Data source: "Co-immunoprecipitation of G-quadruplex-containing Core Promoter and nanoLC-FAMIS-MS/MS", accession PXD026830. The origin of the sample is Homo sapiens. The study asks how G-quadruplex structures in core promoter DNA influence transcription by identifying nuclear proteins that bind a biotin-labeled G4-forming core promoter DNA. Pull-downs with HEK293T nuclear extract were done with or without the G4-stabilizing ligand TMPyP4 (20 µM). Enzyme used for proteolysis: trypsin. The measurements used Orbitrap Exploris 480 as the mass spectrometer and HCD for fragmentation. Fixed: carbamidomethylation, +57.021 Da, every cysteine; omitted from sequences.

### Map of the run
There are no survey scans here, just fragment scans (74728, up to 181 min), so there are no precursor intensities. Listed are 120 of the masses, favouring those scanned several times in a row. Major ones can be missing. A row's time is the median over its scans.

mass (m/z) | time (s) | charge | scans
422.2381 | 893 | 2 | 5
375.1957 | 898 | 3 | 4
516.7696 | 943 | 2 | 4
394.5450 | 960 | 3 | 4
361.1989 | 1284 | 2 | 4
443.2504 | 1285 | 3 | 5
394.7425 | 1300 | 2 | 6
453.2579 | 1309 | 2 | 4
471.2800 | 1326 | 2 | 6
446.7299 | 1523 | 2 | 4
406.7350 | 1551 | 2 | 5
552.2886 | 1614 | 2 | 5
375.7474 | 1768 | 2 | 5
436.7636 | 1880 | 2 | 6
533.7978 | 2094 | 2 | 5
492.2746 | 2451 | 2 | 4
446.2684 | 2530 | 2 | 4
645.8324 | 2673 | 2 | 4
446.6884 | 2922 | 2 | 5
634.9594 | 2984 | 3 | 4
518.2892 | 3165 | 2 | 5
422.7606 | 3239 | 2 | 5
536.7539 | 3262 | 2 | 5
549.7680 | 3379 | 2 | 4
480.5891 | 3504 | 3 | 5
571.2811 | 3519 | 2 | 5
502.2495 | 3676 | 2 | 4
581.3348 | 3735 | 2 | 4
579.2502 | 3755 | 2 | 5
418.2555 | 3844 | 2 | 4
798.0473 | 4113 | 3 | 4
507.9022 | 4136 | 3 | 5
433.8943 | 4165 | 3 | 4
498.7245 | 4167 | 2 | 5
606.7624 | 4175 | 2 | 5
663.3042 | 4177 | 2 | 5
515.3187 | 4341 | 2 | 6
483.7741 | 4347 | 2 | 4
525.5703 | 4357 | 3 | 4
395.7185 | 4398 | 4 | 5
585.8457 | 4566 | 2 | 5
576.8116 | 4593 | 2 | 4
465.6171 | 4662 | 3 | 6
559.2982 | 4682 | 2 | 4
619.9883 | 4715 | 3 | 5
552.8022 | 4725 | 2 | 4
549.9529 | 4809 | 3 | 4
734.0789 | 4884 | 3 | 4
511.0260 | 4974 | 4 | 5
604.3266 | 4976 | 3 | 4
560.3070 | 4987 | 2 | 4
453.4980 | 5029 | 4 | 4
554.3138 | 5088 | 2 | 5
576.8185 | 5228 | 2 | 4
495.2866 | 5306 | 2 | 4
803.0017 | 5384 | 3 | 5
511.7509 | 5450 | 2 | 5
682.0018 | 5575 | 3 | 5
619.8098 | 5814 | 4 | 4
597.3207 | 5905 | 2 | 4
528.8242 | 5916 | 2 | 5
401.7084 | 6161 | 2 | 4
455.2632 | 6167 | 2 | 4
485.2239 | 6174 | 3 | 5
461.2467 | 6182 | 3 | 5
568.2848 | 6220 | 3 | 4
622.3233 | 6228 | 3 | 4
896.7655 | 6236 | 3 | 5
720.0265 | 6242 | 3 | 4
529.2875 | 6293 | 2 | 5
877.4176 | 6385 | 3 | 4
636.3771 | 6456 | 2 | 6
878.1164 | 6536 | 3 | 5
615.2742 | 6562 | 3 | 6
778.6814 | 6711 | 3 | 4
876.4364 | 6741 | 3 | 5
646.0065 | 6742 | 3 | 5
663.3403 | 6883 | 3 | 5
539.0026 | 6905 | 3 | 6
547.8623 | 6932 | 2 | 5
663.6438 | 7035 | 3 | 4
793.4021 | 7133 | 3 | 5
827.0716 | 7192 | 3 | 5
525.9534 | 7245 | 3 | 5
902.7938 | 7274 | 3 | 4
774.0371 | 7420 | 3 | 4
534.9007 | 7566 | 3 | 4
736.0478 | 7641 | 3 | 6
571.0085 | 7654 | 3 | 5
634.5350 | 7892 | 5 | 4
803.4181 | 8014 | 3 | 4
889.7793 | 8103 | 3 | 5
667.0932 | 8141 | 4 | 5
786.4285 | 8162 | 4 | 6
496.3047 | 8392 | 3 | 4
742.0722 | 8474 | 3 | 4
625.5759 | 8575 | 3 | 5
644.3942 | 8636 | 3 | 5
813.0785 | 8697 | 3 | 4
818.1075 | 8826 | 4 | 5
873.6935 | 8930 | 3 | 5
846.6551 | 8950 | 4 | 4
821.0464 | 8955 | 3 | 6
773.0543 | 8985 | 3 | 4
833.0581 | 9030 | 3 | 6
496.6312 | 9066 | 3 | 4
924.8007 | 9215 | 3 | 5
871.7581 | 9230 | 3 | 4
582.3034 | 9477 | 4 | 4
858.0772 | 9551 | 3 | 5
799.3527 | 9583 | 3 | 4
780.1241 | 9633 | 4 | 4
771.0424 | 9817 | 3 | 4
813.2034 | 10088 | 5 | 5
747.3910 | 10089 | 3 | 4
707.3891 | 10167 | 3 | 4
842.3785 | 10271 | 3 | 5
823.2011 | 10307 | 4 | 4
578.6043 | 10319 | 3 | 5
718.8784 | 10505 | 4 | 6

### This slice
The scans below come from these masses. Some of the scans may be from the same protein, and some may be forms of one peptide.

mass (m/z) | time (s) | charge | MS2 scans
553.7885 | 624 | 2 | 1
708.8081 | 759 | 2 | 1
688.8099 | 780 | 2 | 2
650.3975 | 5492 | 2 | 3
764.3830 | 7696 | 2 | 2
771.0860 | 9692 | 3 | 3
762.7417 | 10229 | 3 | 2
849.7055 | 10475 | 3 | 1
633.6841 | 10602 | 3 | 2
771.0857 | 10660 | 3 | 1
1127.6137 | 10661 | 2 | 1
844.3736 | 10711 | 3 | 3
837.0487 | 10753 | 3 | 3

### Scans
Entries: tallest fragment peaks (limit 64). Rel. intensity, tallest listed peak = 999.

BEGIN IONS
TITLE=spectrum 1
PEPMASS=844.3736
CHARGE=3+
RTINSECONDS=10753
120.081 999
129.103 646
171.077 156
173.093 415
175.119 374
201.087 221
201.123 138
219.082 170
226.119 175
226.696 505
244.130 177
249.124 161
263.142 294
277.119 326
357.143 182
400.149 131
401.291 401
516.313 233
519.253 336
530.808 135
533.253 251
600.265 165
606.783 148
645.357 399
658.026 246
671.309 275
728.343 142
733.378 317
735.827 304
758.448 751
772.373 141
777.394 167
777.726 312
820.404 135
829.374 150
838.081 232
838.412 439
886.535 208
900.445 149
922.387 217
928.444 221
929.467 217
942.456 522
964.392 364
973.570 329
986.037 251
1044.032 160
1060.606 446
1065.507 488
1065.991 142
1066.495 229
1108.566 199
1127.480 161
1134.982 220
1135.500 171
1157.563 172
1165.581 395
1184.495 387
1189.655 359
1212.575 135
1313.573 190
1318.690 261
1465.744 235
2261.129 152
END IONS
Top candidate: DKPSGDTAAVFEEGGDVDDLLDMI + a sodium ion in place of a proton (+21.982 Da) (site open) - 40%; or none of these - 60%
From: X-ray repair cross-complementing protein 5 (XRCC5, P13010), if the peptide is right
Explained peaks: 120.081: immonium F | 226.119: b(2)-H2O | 244.130: b(2) | 263.142: y(2) | 357.143: int(PSGD) | 400.149: y(3) | 600.265: b(6) | 829.374: b(17)-H2O^2+ | 942.456: b(10) | 1066.495: b(21)^2+ | 1127.480: y(10) | 1134.982: b(22)^2+ | 1184.495: y(11) | 1313.573: y(12)

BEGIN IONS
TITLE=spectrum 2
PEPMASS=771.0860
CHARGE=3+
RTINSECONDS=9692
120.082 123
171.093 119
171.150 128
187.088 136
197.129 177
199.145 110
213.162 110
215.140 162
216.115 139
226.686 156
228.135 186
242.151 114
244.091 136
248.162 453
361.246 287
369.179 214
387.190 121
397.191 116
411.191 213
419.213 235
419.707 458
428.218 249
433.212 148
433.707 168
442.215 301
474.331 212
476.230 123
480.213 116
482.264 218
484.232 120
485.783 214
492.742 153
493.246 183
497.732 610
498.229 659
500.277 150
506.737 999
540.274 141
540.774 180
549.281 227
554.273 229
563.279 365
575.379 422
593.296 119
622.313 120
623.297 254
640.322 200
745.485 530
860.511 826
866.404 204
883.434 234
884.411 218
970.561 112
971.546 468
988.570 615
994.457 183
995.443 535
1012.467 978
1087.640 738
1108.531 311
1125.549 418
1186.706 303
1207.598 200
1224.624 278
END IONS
Top candidate: no peptide assigned

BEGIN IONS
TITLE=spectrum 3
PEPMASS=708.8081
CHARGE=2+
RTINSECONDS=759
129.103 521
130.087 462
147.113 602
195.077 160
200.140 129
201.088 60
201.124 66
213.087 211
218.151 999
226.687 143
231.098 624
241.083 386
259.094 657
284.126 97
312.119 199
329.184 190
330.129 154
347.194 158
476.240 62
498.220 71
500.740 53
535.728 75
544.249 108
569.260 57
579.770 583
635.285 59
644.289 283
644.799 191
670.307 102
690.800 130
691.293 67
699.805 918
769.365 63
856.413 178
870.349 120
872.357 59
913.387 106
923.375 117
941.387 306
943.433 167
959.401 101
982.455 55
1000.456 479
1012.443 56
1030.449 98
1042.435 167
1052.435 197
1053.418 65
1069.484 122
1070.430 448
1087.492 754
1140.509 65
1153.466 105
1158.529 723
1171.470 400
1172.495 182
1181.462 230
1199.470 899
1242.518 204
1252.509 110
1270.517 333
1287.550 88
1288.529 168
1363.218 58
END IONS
Top candidate: EEASGSSVTAEEAK and a sodium ion in place of a proton (+21.982 Da), position not fixed by the fragments - 90%
From: X-ray repair cross-complementing protein 5 (XRCC5, P13010)
Explained peaks: 129.103: y(1)-H2O | 130.087: y(1)-NH3 | 147.113: y(1) | 200.140: y(2)-H2O | 201.088: int(EA) | 201.124: y(2)-NH3 | 218.151: y(2) | 231.098: a(2) | 241.083: b(2)-H2O | 259.094: b(2) | 312.119: b(3)-H2O | 329.184: y(3)-H2O | 330.129: b(3) | 347.194: y(3) | 498.220: y(4) | 500.740: y(10)^2+ | 535.728: y(11)-NH3^2+ | 544.249: y(11)^2+ | 569.260: y(5) | 579.770: y(12)^2+ | 635.285: y(13)-H2O^2+ | 644.289: y(13)^2+ | 670.307: y(6) | 699.805: p-H2O^2+ | 769.365: y(7) | 856.413: y(8) | 943.433: y(9) | 982.455: y(10)-H2O | 1000.456: y(10) | 1042.435: a(11) | 1052.435: b(11)-H2O | 1069.484: y(11)-H2O | 1070.430: b(11) | 1087.492: y(11) | 1140.509: y(12)-H2O | 1158.529: y(12) | 1171.470: a(12) | 1181.462: b(12)-H2O | 1199.470: b(12) | 1242.518: a(13) | 1252.509: b(13)-H2O | 1270.517: b(13)

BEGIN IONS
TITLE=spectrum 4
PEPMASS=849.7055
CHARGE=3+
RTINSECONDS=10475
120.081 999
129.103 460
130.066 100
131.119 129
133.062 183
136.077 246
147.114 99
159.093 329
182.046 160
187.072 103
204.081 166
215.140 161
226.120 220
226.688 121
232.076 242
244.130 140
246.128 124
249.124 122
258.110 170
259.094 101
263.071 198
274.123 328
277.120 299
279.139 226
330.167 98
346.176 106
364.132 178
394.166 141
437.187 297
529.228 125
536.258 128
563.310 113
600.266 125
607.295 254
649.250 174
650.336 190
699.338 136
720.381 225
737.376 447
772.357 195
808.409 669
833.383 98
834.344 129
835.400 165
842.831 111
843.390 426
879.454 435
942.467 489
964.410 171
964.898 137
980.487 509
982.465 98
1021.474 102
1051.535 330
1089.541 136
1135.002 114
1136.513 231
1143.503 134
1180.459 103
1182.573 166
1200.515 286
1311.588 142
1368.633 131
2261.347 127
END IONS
Top candidate: DKPSGDTAAVFEEGGDVDDLLDM[+15.9949]I, carrying a sodium ion in place of a proton (+21.982 Da) at an undetermined site - 40%; or none of these - 60%
From: X-ray repair cross-complementing protein 5 (XRCC5, P13010), if the peptide is right
Explained peaks: 120.081: immonium F | 215.140: y(2)-CH4SO | 226.120: b(2)-H2O | 244.130: b(2) | 279.139: y(2) | 330.167: y(3)-CH4SO | 394.166: y(3) | 529.228: int(PSGDTA) | 536.258: b(11)-H2O^2+ | 600.266: b(6) | 772.357: b(8) | 843.390: b(9) | 942.467: b(10) | 964.410: b(19)^2+ | 1089.541: b(11) | 1135.002: b(22)^2+ | 1136.513: y(11)-CH4SO | 1143.503: y(10) | 1200.515: y(11)

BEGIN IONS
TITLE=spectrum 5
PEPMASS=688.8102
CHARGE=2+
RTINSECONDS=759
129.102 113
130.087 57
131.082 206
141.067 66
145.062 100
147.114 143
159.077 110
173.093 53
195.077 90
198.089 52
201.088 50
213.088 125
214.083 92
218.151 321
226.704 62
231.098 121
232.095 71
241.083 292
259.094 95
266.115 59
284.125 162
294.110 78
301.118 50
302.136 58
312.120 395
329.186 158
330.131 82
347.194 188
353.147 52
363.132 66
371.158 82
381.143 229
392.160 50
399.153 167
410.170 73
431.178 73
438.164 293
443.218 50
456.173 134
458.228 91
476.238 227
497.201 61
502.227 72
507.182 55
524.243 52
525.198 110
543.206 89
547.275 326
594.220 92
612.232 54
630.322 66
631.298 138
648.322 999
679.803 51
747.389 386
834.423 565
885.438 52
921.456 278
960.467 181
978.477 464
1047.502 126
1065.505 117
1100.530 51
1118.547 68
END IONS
Against scan 3, this peptide measures about 40.00 Da lighter. Shared peaks include that scan's b(2), b(3), y(1), y(2) and y(3). Moved by the same mass: that scan's y(11) to 1047.502, y(12) to 1118.547.
Top candidate: EEAS[-18.0106]GSSVTAEEAK - 85%; or none of these - 15%
From: X-ray repair cross-complementing protein 5 (XRCC5, P13010)
Explained peaks: 129.102: y(1)-H2O | 130.087: y(1)-NH3 | 141.067: int(AS[-18.0106]) | 145.062: int(GS) | 147.114: y(1) | 173.093: int(TA) | 198.089: int(AS[-18.0106]G) | 201.088: int(EA) | 214.083: int(S[-18.0106]GS) | 218.151: y(2) | 231.098: a(2) | 232.095: int(GSS) | 241.083: b(2)-H2O | 259.094: b(2) | 301.118: int(S[-18.0106]GSS) | 302.136: a(3) | 312.120: b(3)-H2O | 329.186: y(3)-H2O | 330.131: b(3) | 347.194: y(3) | 371.158: a(4) | 381.143: b(4)-H2O | 399.153: b(4) | 431.178: int(TAEE) | 438.164: b(5)-H2O | 456.173: b(5) | 458.228: y(4)-H2O | 476.238: y(4) | 525.198: b(6)-H2O | 543.206: b(6) | 547.275: y(5) | 612.232: b(7)-H2O | 631.298: y(6)-NH3 | 648.322: y(6) | 679.803: p-H2O^2+ | 747.389: y(7) | 834.423: y(8) | 921.456: y(9) | 960.467: y(10)-H2O | 978.477: y(10) | 1047.502: y(11) | 1100.530: y(12)-H2O | 1118.547: y(12)

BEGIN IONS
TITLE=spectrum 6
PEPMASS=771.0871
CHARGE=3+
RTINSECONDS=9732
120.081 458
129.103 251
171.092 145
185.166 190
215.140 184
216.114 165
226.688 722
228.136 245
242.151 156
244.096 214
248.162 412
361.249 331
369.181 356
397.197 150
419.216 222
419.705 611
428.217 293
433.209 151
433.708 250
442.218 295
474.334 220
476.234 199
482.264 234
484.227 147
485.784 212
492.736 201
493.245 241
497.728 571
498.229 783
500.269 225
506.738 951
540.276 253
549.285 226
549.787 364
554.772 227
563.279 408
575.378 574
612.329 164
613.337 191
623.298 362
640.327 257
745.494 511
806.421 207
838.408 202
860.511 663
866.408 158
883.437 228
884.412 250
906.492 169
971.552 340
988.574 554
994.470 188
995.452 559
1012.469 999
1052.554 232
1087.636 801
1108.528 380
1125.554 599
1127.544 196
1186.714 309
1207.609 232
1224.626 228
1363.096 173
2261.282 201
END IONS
Top candidate: no confident match

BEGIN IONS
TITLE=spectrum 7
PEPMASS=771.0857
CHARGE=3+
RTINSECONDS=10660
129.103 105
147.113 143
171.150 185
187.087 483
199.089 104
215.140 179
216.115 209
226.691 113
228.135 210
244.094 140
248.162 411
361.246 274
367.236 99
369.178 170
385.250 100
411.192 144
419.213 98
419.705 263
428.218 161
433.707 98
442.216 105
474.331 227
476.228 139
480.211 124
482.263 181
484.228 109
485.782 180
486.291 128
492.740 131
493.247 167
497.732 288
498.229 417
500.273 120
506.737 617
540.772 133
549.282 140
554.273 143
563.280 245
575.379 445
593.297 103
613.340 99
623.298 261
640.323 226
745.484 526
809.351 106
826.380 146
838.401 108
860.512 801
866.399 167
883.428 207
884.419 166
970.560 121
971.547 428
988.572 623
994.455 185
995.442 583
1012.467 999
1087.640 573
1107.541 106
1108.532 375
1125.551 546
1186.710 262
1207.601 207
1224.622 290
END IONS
Top candidate: no reliable match

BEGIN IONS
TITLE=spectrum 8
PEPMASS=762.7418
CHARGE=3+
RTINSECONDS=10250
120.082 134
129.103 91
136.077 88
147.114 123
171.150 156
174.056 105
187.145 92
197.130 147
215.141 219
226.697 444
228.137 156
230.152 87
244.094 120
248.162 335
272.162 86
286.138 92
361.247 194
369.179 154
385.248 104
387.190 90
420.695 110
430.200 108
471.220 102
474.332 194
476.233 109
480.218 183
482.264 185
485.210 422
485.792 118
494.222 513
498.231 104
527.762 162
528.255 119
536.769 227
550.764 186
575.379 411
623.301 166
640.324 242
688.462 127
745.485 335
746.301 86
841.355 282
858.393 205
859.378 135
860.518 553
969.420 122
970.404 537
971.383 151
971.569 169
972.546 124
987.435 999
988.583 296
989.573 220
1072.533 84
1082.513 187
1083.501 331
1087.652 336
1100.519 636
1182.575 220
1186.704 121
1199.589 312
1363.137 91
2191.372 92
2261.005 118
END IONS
Top candidate: QLNHFW[+31.9898]EIVVQDGITLITK - 90%
From: X-ray repair cross-complementing protein 5 (XRCC5, P13010)
Explained peaks: 120.082: immonium F | 129.103: y(1)-H2O | 147.114: y(1) | 187.145: int(IT-CO) | 197.130: int(IT-H2O) | 215.141: int(IT) | 228.137: int(LN) | 230.152: y(2)-H2O | 244.094: int(QD) | 248.162: y(2) | 272.162: int(GIT) | 361.247: y(3) | 385.248: int(GITL) | 387.190: int(DGIT) | 420.695: b(6)-H2O^2+ | 474.332: y(4) | 476.233: b(4)-NH3 | 494.222: b(7)^2+ | 550.764: b(8)^2+ | 575.379: y(5) | 623.301: b(5)-NH3 | 640.324: b(5) | 688.462: y(6) | 745.485: y(7) | 858.393: b(6) | 860.518: y(8) | 969.420: b(7)-H2O | 970.404: b(7)-NH3 | 987.435: b(7) | 988.583: y(9) | 1072.533: a(8) | 1082.513: b(8)-H2O | 1083.501: b(8)-NH3 | 1087.652: y(10) | 1100.519: b(8) | 1182.575: b(9)-NH3 | 1186.704: y(11) | 1199.589: b(9)

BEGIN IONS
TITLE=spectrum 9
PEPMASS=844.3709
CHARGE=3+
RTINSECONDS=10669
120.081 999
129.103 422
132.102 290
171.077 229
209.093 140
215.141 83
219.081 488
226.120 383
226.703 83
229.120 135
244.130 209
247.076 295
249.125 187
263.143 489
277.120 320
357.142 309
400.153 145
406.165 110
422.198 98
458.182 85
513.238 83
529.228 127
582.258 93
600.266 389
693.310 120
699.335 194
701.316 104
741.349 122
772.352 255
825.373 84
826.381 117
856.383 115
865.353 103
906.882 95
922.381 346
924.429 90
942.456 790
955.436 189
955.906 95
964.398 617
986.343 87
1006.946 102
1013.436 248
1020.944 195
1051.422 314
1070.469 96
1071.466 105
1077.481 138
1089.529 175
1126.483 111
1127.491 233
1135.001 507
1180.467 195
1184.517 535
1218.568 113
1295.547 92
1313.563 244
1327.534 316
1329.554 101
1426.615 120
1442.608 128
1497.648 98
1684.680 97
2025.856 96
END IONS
Top candidate: no reliable match

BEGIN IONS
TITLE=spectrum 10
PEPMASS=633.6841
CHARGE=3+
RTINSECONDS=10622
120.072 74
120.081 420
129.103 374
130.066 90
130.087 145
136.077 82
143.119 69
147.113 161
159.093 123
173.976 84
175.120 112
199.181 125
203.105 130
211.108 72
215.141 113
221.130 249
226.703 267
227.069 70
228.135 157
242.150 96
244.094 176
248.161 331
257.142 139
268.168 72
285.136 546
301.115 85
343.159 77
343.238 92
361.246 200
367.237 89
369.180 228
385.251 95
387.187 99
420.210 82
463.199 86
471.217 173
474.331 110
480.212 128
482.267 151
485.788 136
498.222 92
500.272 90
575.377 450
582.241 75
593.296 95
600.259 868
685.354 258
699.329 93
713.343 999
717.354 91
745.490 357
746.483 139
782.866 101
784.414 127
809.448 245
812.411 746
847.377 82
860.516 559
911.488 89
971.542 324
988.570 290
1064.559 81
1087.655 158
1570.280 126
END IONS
Compared with scan 8, the neutral mass is about 387.17 Da lighter. The peaks in common include that scan's y(1), y(2), y(3), y(4), y(5), y(7), y(8) and y(9). Moved by the same mass: scan 8's b(6) to 471.217 (b(3) here), b(7) to 600.259 (b(4) here), b(8) to 713.343 (b(5) here), b(9) to 812.411 (b(6) here).
Top candidate: HFWEIVVQDGITLITK - 99%
From: X-ray repair cross-complementing protein 5 (XRCC5, P13010)
Explained peaks: 120.081: immonium F | 129.103: y(1)-H2O | 130.087: y(1)-NH3 | 147.113: y(1) | 159.093: immonium W | 215.141: int(IT) | 228.135: int(VQ) | 244.094: int(QD) | 248.161: y(2) | 257.142: a(2) | 285.136: b(2) | 301.115: int(QDG) | 343.238: y(3)-H2O | 361.246: y(3) | 387.187: int(DGIT) | 463.199: int(FWE) | 471.217: b(3) | 474.331: y(4) | 485.788: y(9)-H2O^2+ | 575.377: y(5) | 600.259: b(4) | 685.354: a(5) | 713.343: b(5) | 745.490: y(7) | 784.414: a(6) | 812.411: b(6) | 860.516: y(8) | 911.488: b(7) | 971.542: y(9)-NH3 | 988.570: y(9)

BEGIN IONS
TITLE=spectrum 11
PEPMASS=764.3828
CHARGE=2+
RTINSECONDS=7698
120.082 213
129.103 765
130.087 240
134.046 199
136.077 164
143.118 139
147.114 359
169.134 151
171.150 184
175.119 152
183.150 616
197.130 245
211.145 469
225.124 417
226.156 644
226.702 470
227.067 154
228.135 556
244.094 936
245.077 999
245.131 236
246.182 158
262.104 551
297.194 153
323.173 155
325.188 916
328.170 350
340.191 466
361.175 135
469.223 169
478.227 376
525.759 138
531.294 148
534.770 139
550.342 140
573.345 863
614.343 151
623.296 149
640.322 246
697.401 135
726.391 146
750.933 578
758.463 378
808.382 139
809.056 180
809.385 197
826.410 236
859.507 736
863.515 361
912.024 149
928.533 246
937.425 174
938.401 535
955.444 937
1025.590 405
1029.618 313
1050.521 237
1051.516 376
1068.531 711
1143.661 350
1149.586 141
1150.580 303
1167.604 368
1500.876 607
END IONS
Top candidate: QLNHFWEIVVQD - 99%
From: X-ray repair cross-complementing protein 5 (XRCC5, P13010)
Explained peaks: 120.082: immonium F | 134.046: y(1) | 225.124: b(2)-NH3 | 244.094: y(2)-H2O | 245.077: y(2)-NH3 | 262.104: y(2) | 361.175: y(3) | 469.223: b(7)-H2O^2+ | 478.227: b(7)^2+ | 525.759: b(8)-H2O^2+ | 534.770: b(8)^2+ | 623.296: b(5)-NH3 | 640.322: b(5) | 808.382: b(6)-H2O | 809.385: b(6)-NH3 | 826.410: b(6) | 937.425: b(7)-H2O | 955.444: b(7) | 1050.521: b(8)-H2O | 1051.516: b(8)-NH3 | 1068.531: b(8) | 1149.586: b(9)-H2O | 1150.580: b(9)-NH3 | 1167.604: b(9)

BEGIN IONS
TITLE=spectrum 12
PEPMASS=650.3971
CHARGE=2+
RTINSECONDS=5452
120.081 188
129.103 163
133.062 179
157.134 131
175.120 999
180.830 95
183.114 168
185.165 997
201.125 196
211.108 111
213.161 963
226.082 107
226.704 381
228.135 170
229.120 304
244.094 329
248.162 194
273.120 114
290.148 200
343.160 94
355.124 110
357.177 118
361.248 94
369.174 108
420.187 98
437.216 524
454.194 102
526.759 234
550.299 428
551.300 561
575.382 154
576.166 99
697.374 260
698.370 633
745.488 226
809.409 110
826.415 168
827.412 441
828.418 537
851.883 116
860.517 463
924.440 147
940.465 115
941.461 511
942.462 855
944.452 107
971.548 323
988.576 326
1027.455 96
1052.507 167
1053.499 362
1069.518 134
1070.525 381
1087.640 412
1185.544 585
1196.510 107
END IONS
Relative to scan 10, the neutral mass is about 599.25 Da lighter. Shared peaks include scan 10's y(2), y(3), y(5), y(7), y(8) and y(9). Moved by the same mass: that scan's b(6) to 213.161 (b(2) here).
Top candidate: IVVQDGITLITK - 99%
From: X-ray repair cross-complementing protein 5 (XRCC5, P13010)
Explained peaks: 129.103: y(1)-H2O | 185.165: a(2) | 213.161: b(2) | 248.162: y(2) | 361.248: y(3) | 575.382: y(5) | 745.488: y(7) | 860.517: y(8) | 971.548: y(9)-NH3 | 988.576: y(9) | 1087.640: y(10)

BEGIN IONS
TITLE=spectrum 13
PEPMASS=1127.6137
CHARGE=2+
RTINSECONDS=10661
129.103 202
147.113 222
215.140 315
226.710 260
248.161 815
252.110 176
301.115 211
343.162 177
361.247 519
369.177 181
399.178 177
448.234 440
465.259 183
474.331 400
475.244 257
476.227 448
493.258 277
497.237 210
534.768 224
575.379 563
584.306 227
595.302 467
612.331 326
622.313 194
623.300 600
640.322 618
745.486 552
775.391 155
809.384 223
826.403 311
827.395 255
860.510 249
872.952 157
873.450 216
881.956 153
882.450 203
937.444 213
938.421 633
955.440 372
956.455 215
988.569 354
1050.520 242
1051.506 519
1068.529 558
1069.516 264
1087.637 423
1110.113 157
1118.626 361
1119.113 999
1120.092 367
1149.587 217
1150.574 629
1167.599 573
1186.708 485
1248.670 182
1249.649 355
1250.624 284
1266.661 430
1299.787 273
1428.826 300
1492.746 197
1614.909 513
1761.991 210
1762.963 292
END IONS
Against scan 8, the neutral mass is about 31.99 Da lighter. The peaks in common include scan 8's y(3), y(4), y(5), y(7), y(8), y(9), y(10) and y(11). Shifted by that mass: that scan's b(6) to 826.403, b(7) to 955.440, b(8) to 1068.529, b(9) to 1167.599.
Top candidate: QLNHFWEIVVQDGITLITK - 99%
From: X-ray repair cross-complementing protein 5 (XRCC5, P13010)
Explained peaks: 129.103: y(1)-H2O | 147.113: y(1) | 215.140: int(IT) | 248.161: y(2) | 252.110: int(NH) | 301.115: int(QDG) | 343.162: int(VQD) | 361.247: y(3) | 399.178: int(NHF) | 465.259: a(4) | 474.331: y(4) | 475.244: b(4)-H2O | 476.227: b(4)-NH3 | 493.258: b(4) | 575.379: y(5) | 584.306: b(9)^2+ | 612.331: a(5) | 622.313: b(5)-H2O | 623.300: b(5)-NH3 | 640.322: b(5) | 745.486: y(7) | 809.384: b(6)-NH3 | 826.403: b(6) | 860.510: y(8) | 881.956: b(15)-H2O^2+ | 882.450: b(15)-NH3^2+ | 937.444: b(7)-H2O | 938.421: b(7)-NH3 | 955.440: b(7) | 988.569: y(9) | 1050.520: b(8)-H2O | 1051.506: b(8)-NH3 | 1068.529: b(8) | 1087.637: y(10) | 1118.626: p-H2O^2+ | 1119.113: p-NH3^2+ | 1149.587: b(9)-H2O | 1150.574: b(9)-NH3 | 1167.599: b(9) | 1186.708: y(11) | 1248.670: b(10)-H2O | 1249.649: b(10)-NH3 | 1266.661: b(10) | 1299.787: y(12) | 1428.826: y(13) | 1492.746: b(12)-NH3 | 1614.909: y(14) | 1761.991: y(15)

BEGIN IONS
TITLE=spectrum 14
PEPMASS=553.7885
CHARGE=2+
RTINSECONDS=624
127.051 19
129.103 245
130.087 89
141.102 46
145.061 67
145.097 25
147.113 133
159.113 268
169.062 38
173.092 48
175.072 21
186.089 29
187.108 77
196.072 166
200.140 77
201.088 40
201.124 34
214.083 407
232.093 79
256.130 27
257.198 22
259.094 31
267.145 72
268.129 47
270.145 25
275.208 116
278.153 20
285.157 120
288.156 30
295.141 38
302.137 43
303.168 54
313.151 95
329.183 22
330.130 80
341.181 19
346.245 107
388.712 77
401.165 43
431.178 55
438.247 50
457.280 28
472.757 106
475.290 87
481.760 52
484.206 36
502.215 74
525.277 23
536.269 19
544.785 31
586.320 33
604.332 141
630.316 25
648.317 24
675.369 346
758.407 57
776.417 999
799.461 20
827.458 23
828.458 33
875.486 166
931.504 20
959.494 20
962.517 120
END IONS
Top candidate: GSSVTAEEAKK - 99%
From: X-ray repair cross-complementing protein 5 (XRCC5, P13010)
Explained peaks: 127.051: b(2)-H2O | 129.103: y(1)-H2O | 130.087: y(1)-NH3 | 145.061: b(2) | 145.097: int(TA-CO) | 147.113: y(1) | 159.113: int(SV-CO) | 173.092: int(TA) | 175.072: int(SS) | 187.108: int(SV) | 200.140: int(AK) | 201.088: int(AE) | 201.124: int(VT) | 214.083: b(3)-H2O | 232.093: b(3) | 257.198: y(2)-H2O | 259.094: int(EE) | 270.145: int(SVT-H2O) | 275.208: y(2) | 288.156: int(SVT) | 302.137: int(TAE) | 313.151: b(4)-H2O | 329.183: y(6)-H2O^2+ | 330.130: int(AEE) | 346.245: y(3) | 388.712: y(7)^2+ | 401.165: int(AEEA) | 431.178: int(TAEE) | 438.247: y(8)^2+ | 457.280: y(4)-H2O | 472.757: y(9)-H2O^2+ | 475.290: y(4) | 481.760: y(9)^2+ | 525.277: y(10)^2+ | 544.785: p-H2O^2+ | 586.320: y(5)-H2O | 604.332: y(5) | 675.369: y(6) | 758.407: y(7)-H2O | 776.417: y(7) | 875.486: y(8) | 962.517: y(9)

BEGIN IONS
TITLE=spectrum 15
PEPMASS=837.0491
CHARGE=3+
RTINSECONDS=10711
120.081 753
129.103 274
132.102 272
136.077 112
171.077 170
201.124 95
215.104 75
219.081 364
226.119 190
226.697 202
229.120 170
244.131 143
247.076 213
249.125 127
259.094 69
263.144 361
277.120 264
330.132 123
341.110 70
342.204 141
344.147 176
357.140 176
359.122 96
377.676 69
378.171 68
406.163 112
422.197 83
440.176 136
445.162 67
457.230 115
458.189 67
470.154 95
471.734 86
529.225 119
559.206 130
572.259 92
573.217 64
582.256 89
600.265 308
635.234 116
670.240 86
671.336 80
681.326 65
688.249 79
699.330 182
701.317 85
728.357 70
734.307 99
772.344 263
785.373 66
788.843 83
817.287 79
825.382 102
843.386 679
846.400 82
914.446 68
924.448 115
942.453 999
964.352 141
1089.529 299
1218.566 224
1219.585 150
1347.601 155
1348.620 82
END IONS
Top candidate: DKPSGDTAAVFEEGGDVDDLLDMI - 99%
From: X-ray repair cross-complementing protein 5 (XRCC5, P13010)
Explained peaks: 120.081: immonium F | 132.102: y(1) | 201.124: int(DL-CO) | 215.104: int(DV) | 219.081: int(DM-CO) | 226.119: b(2)-H2O | 229.120: int(DL) | 244.131: b(2) | 247.076: int(DM) | 249.125: int(FE-CO) | 259.094: int(EE) | 263.144: y(2) | 277.120: int(FE) | 330.132: int(DVD) | 342.204: int(DLL) | 344.147: int(DDL) | 357.140: int(PSGD) | 359.122: int(EGGD) | 377.676: b(8)-H2O^2+ | 378.171: y(3) | 406.163: int(FEE) | 422.197: b(9)^2+ | 457.230: int(DDLL) | 458.189: int(PSGDT) | 471.734: b(10)^2+ | 529.225: int(PSGDTA) | 582.256: b(6)-H2O | 600.265: b(6) | 701.317: b(7) | 772.344: b(8) | 788.843: b(16)^2+ | 825.382: b(9)-H2O | 843.386: b(9) | 924.448: b(10)-H2O | 942.453: b(10) | 1089.529: b(11) | 1218.566: b(12) | 1347.601: b(13)

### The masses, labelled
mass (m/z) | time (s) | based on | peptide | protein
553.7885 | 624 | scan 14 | GSSVTAEEAKK | XRCC5
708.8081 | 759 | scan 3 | EEASGSSVTAEEAK and a sodium ion in place of a proton (+21.982 Da), position not fixed by the fragments | XRCC5
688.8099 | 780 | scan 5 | EEAS[-18.0106]GSSVTAEEAK | XRCC5
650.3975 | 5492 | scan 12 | IVVQDGITLITK | XRCC5
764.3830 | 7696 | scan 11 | QLNHFWEIVVQD | XRCC5
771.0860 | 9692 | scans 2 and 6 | no label | -
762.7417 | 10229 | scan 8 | QLNHFW[+31.9898]EIVVQDGITLITK | XRCC5
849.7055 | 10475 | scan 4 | DKPSGDTAAVFEEGGDVDDLLDM[+15.9949]I plus a sodium ion in place of a proton (+21.982 Da), site not determined (only a guess) | XRCC5, if the peptide is right
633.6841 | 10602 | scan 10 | HFWEIVVQDGITLITK | XRCC5
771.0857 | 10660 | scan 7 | no label | -
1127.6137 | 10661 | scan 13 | QLNHFWEIVVQDGITLITK | XRCC5
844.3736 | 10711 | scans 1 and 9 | DKPSGDTAAVFEEGGDVDDLLDMI + a sodium ion in place of a proton (+21.982 Da) (site open) (only a guess) | XRCC5, if the peptide is right
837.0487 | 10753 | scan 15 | DKPSGDTAAVFEEGGDVDDLLDMI | XRCC5

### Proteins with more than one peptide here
- Scans 3, 5, 8, 10, 11, 12, 13, 14 and 15: 7 peptides of X-ray repair cross-complementing protein 5 (XRCC5, P13010). These scans cover residues 670-703 and 709-732 of its 732 residues. Scans 1 and 4 may belong here too.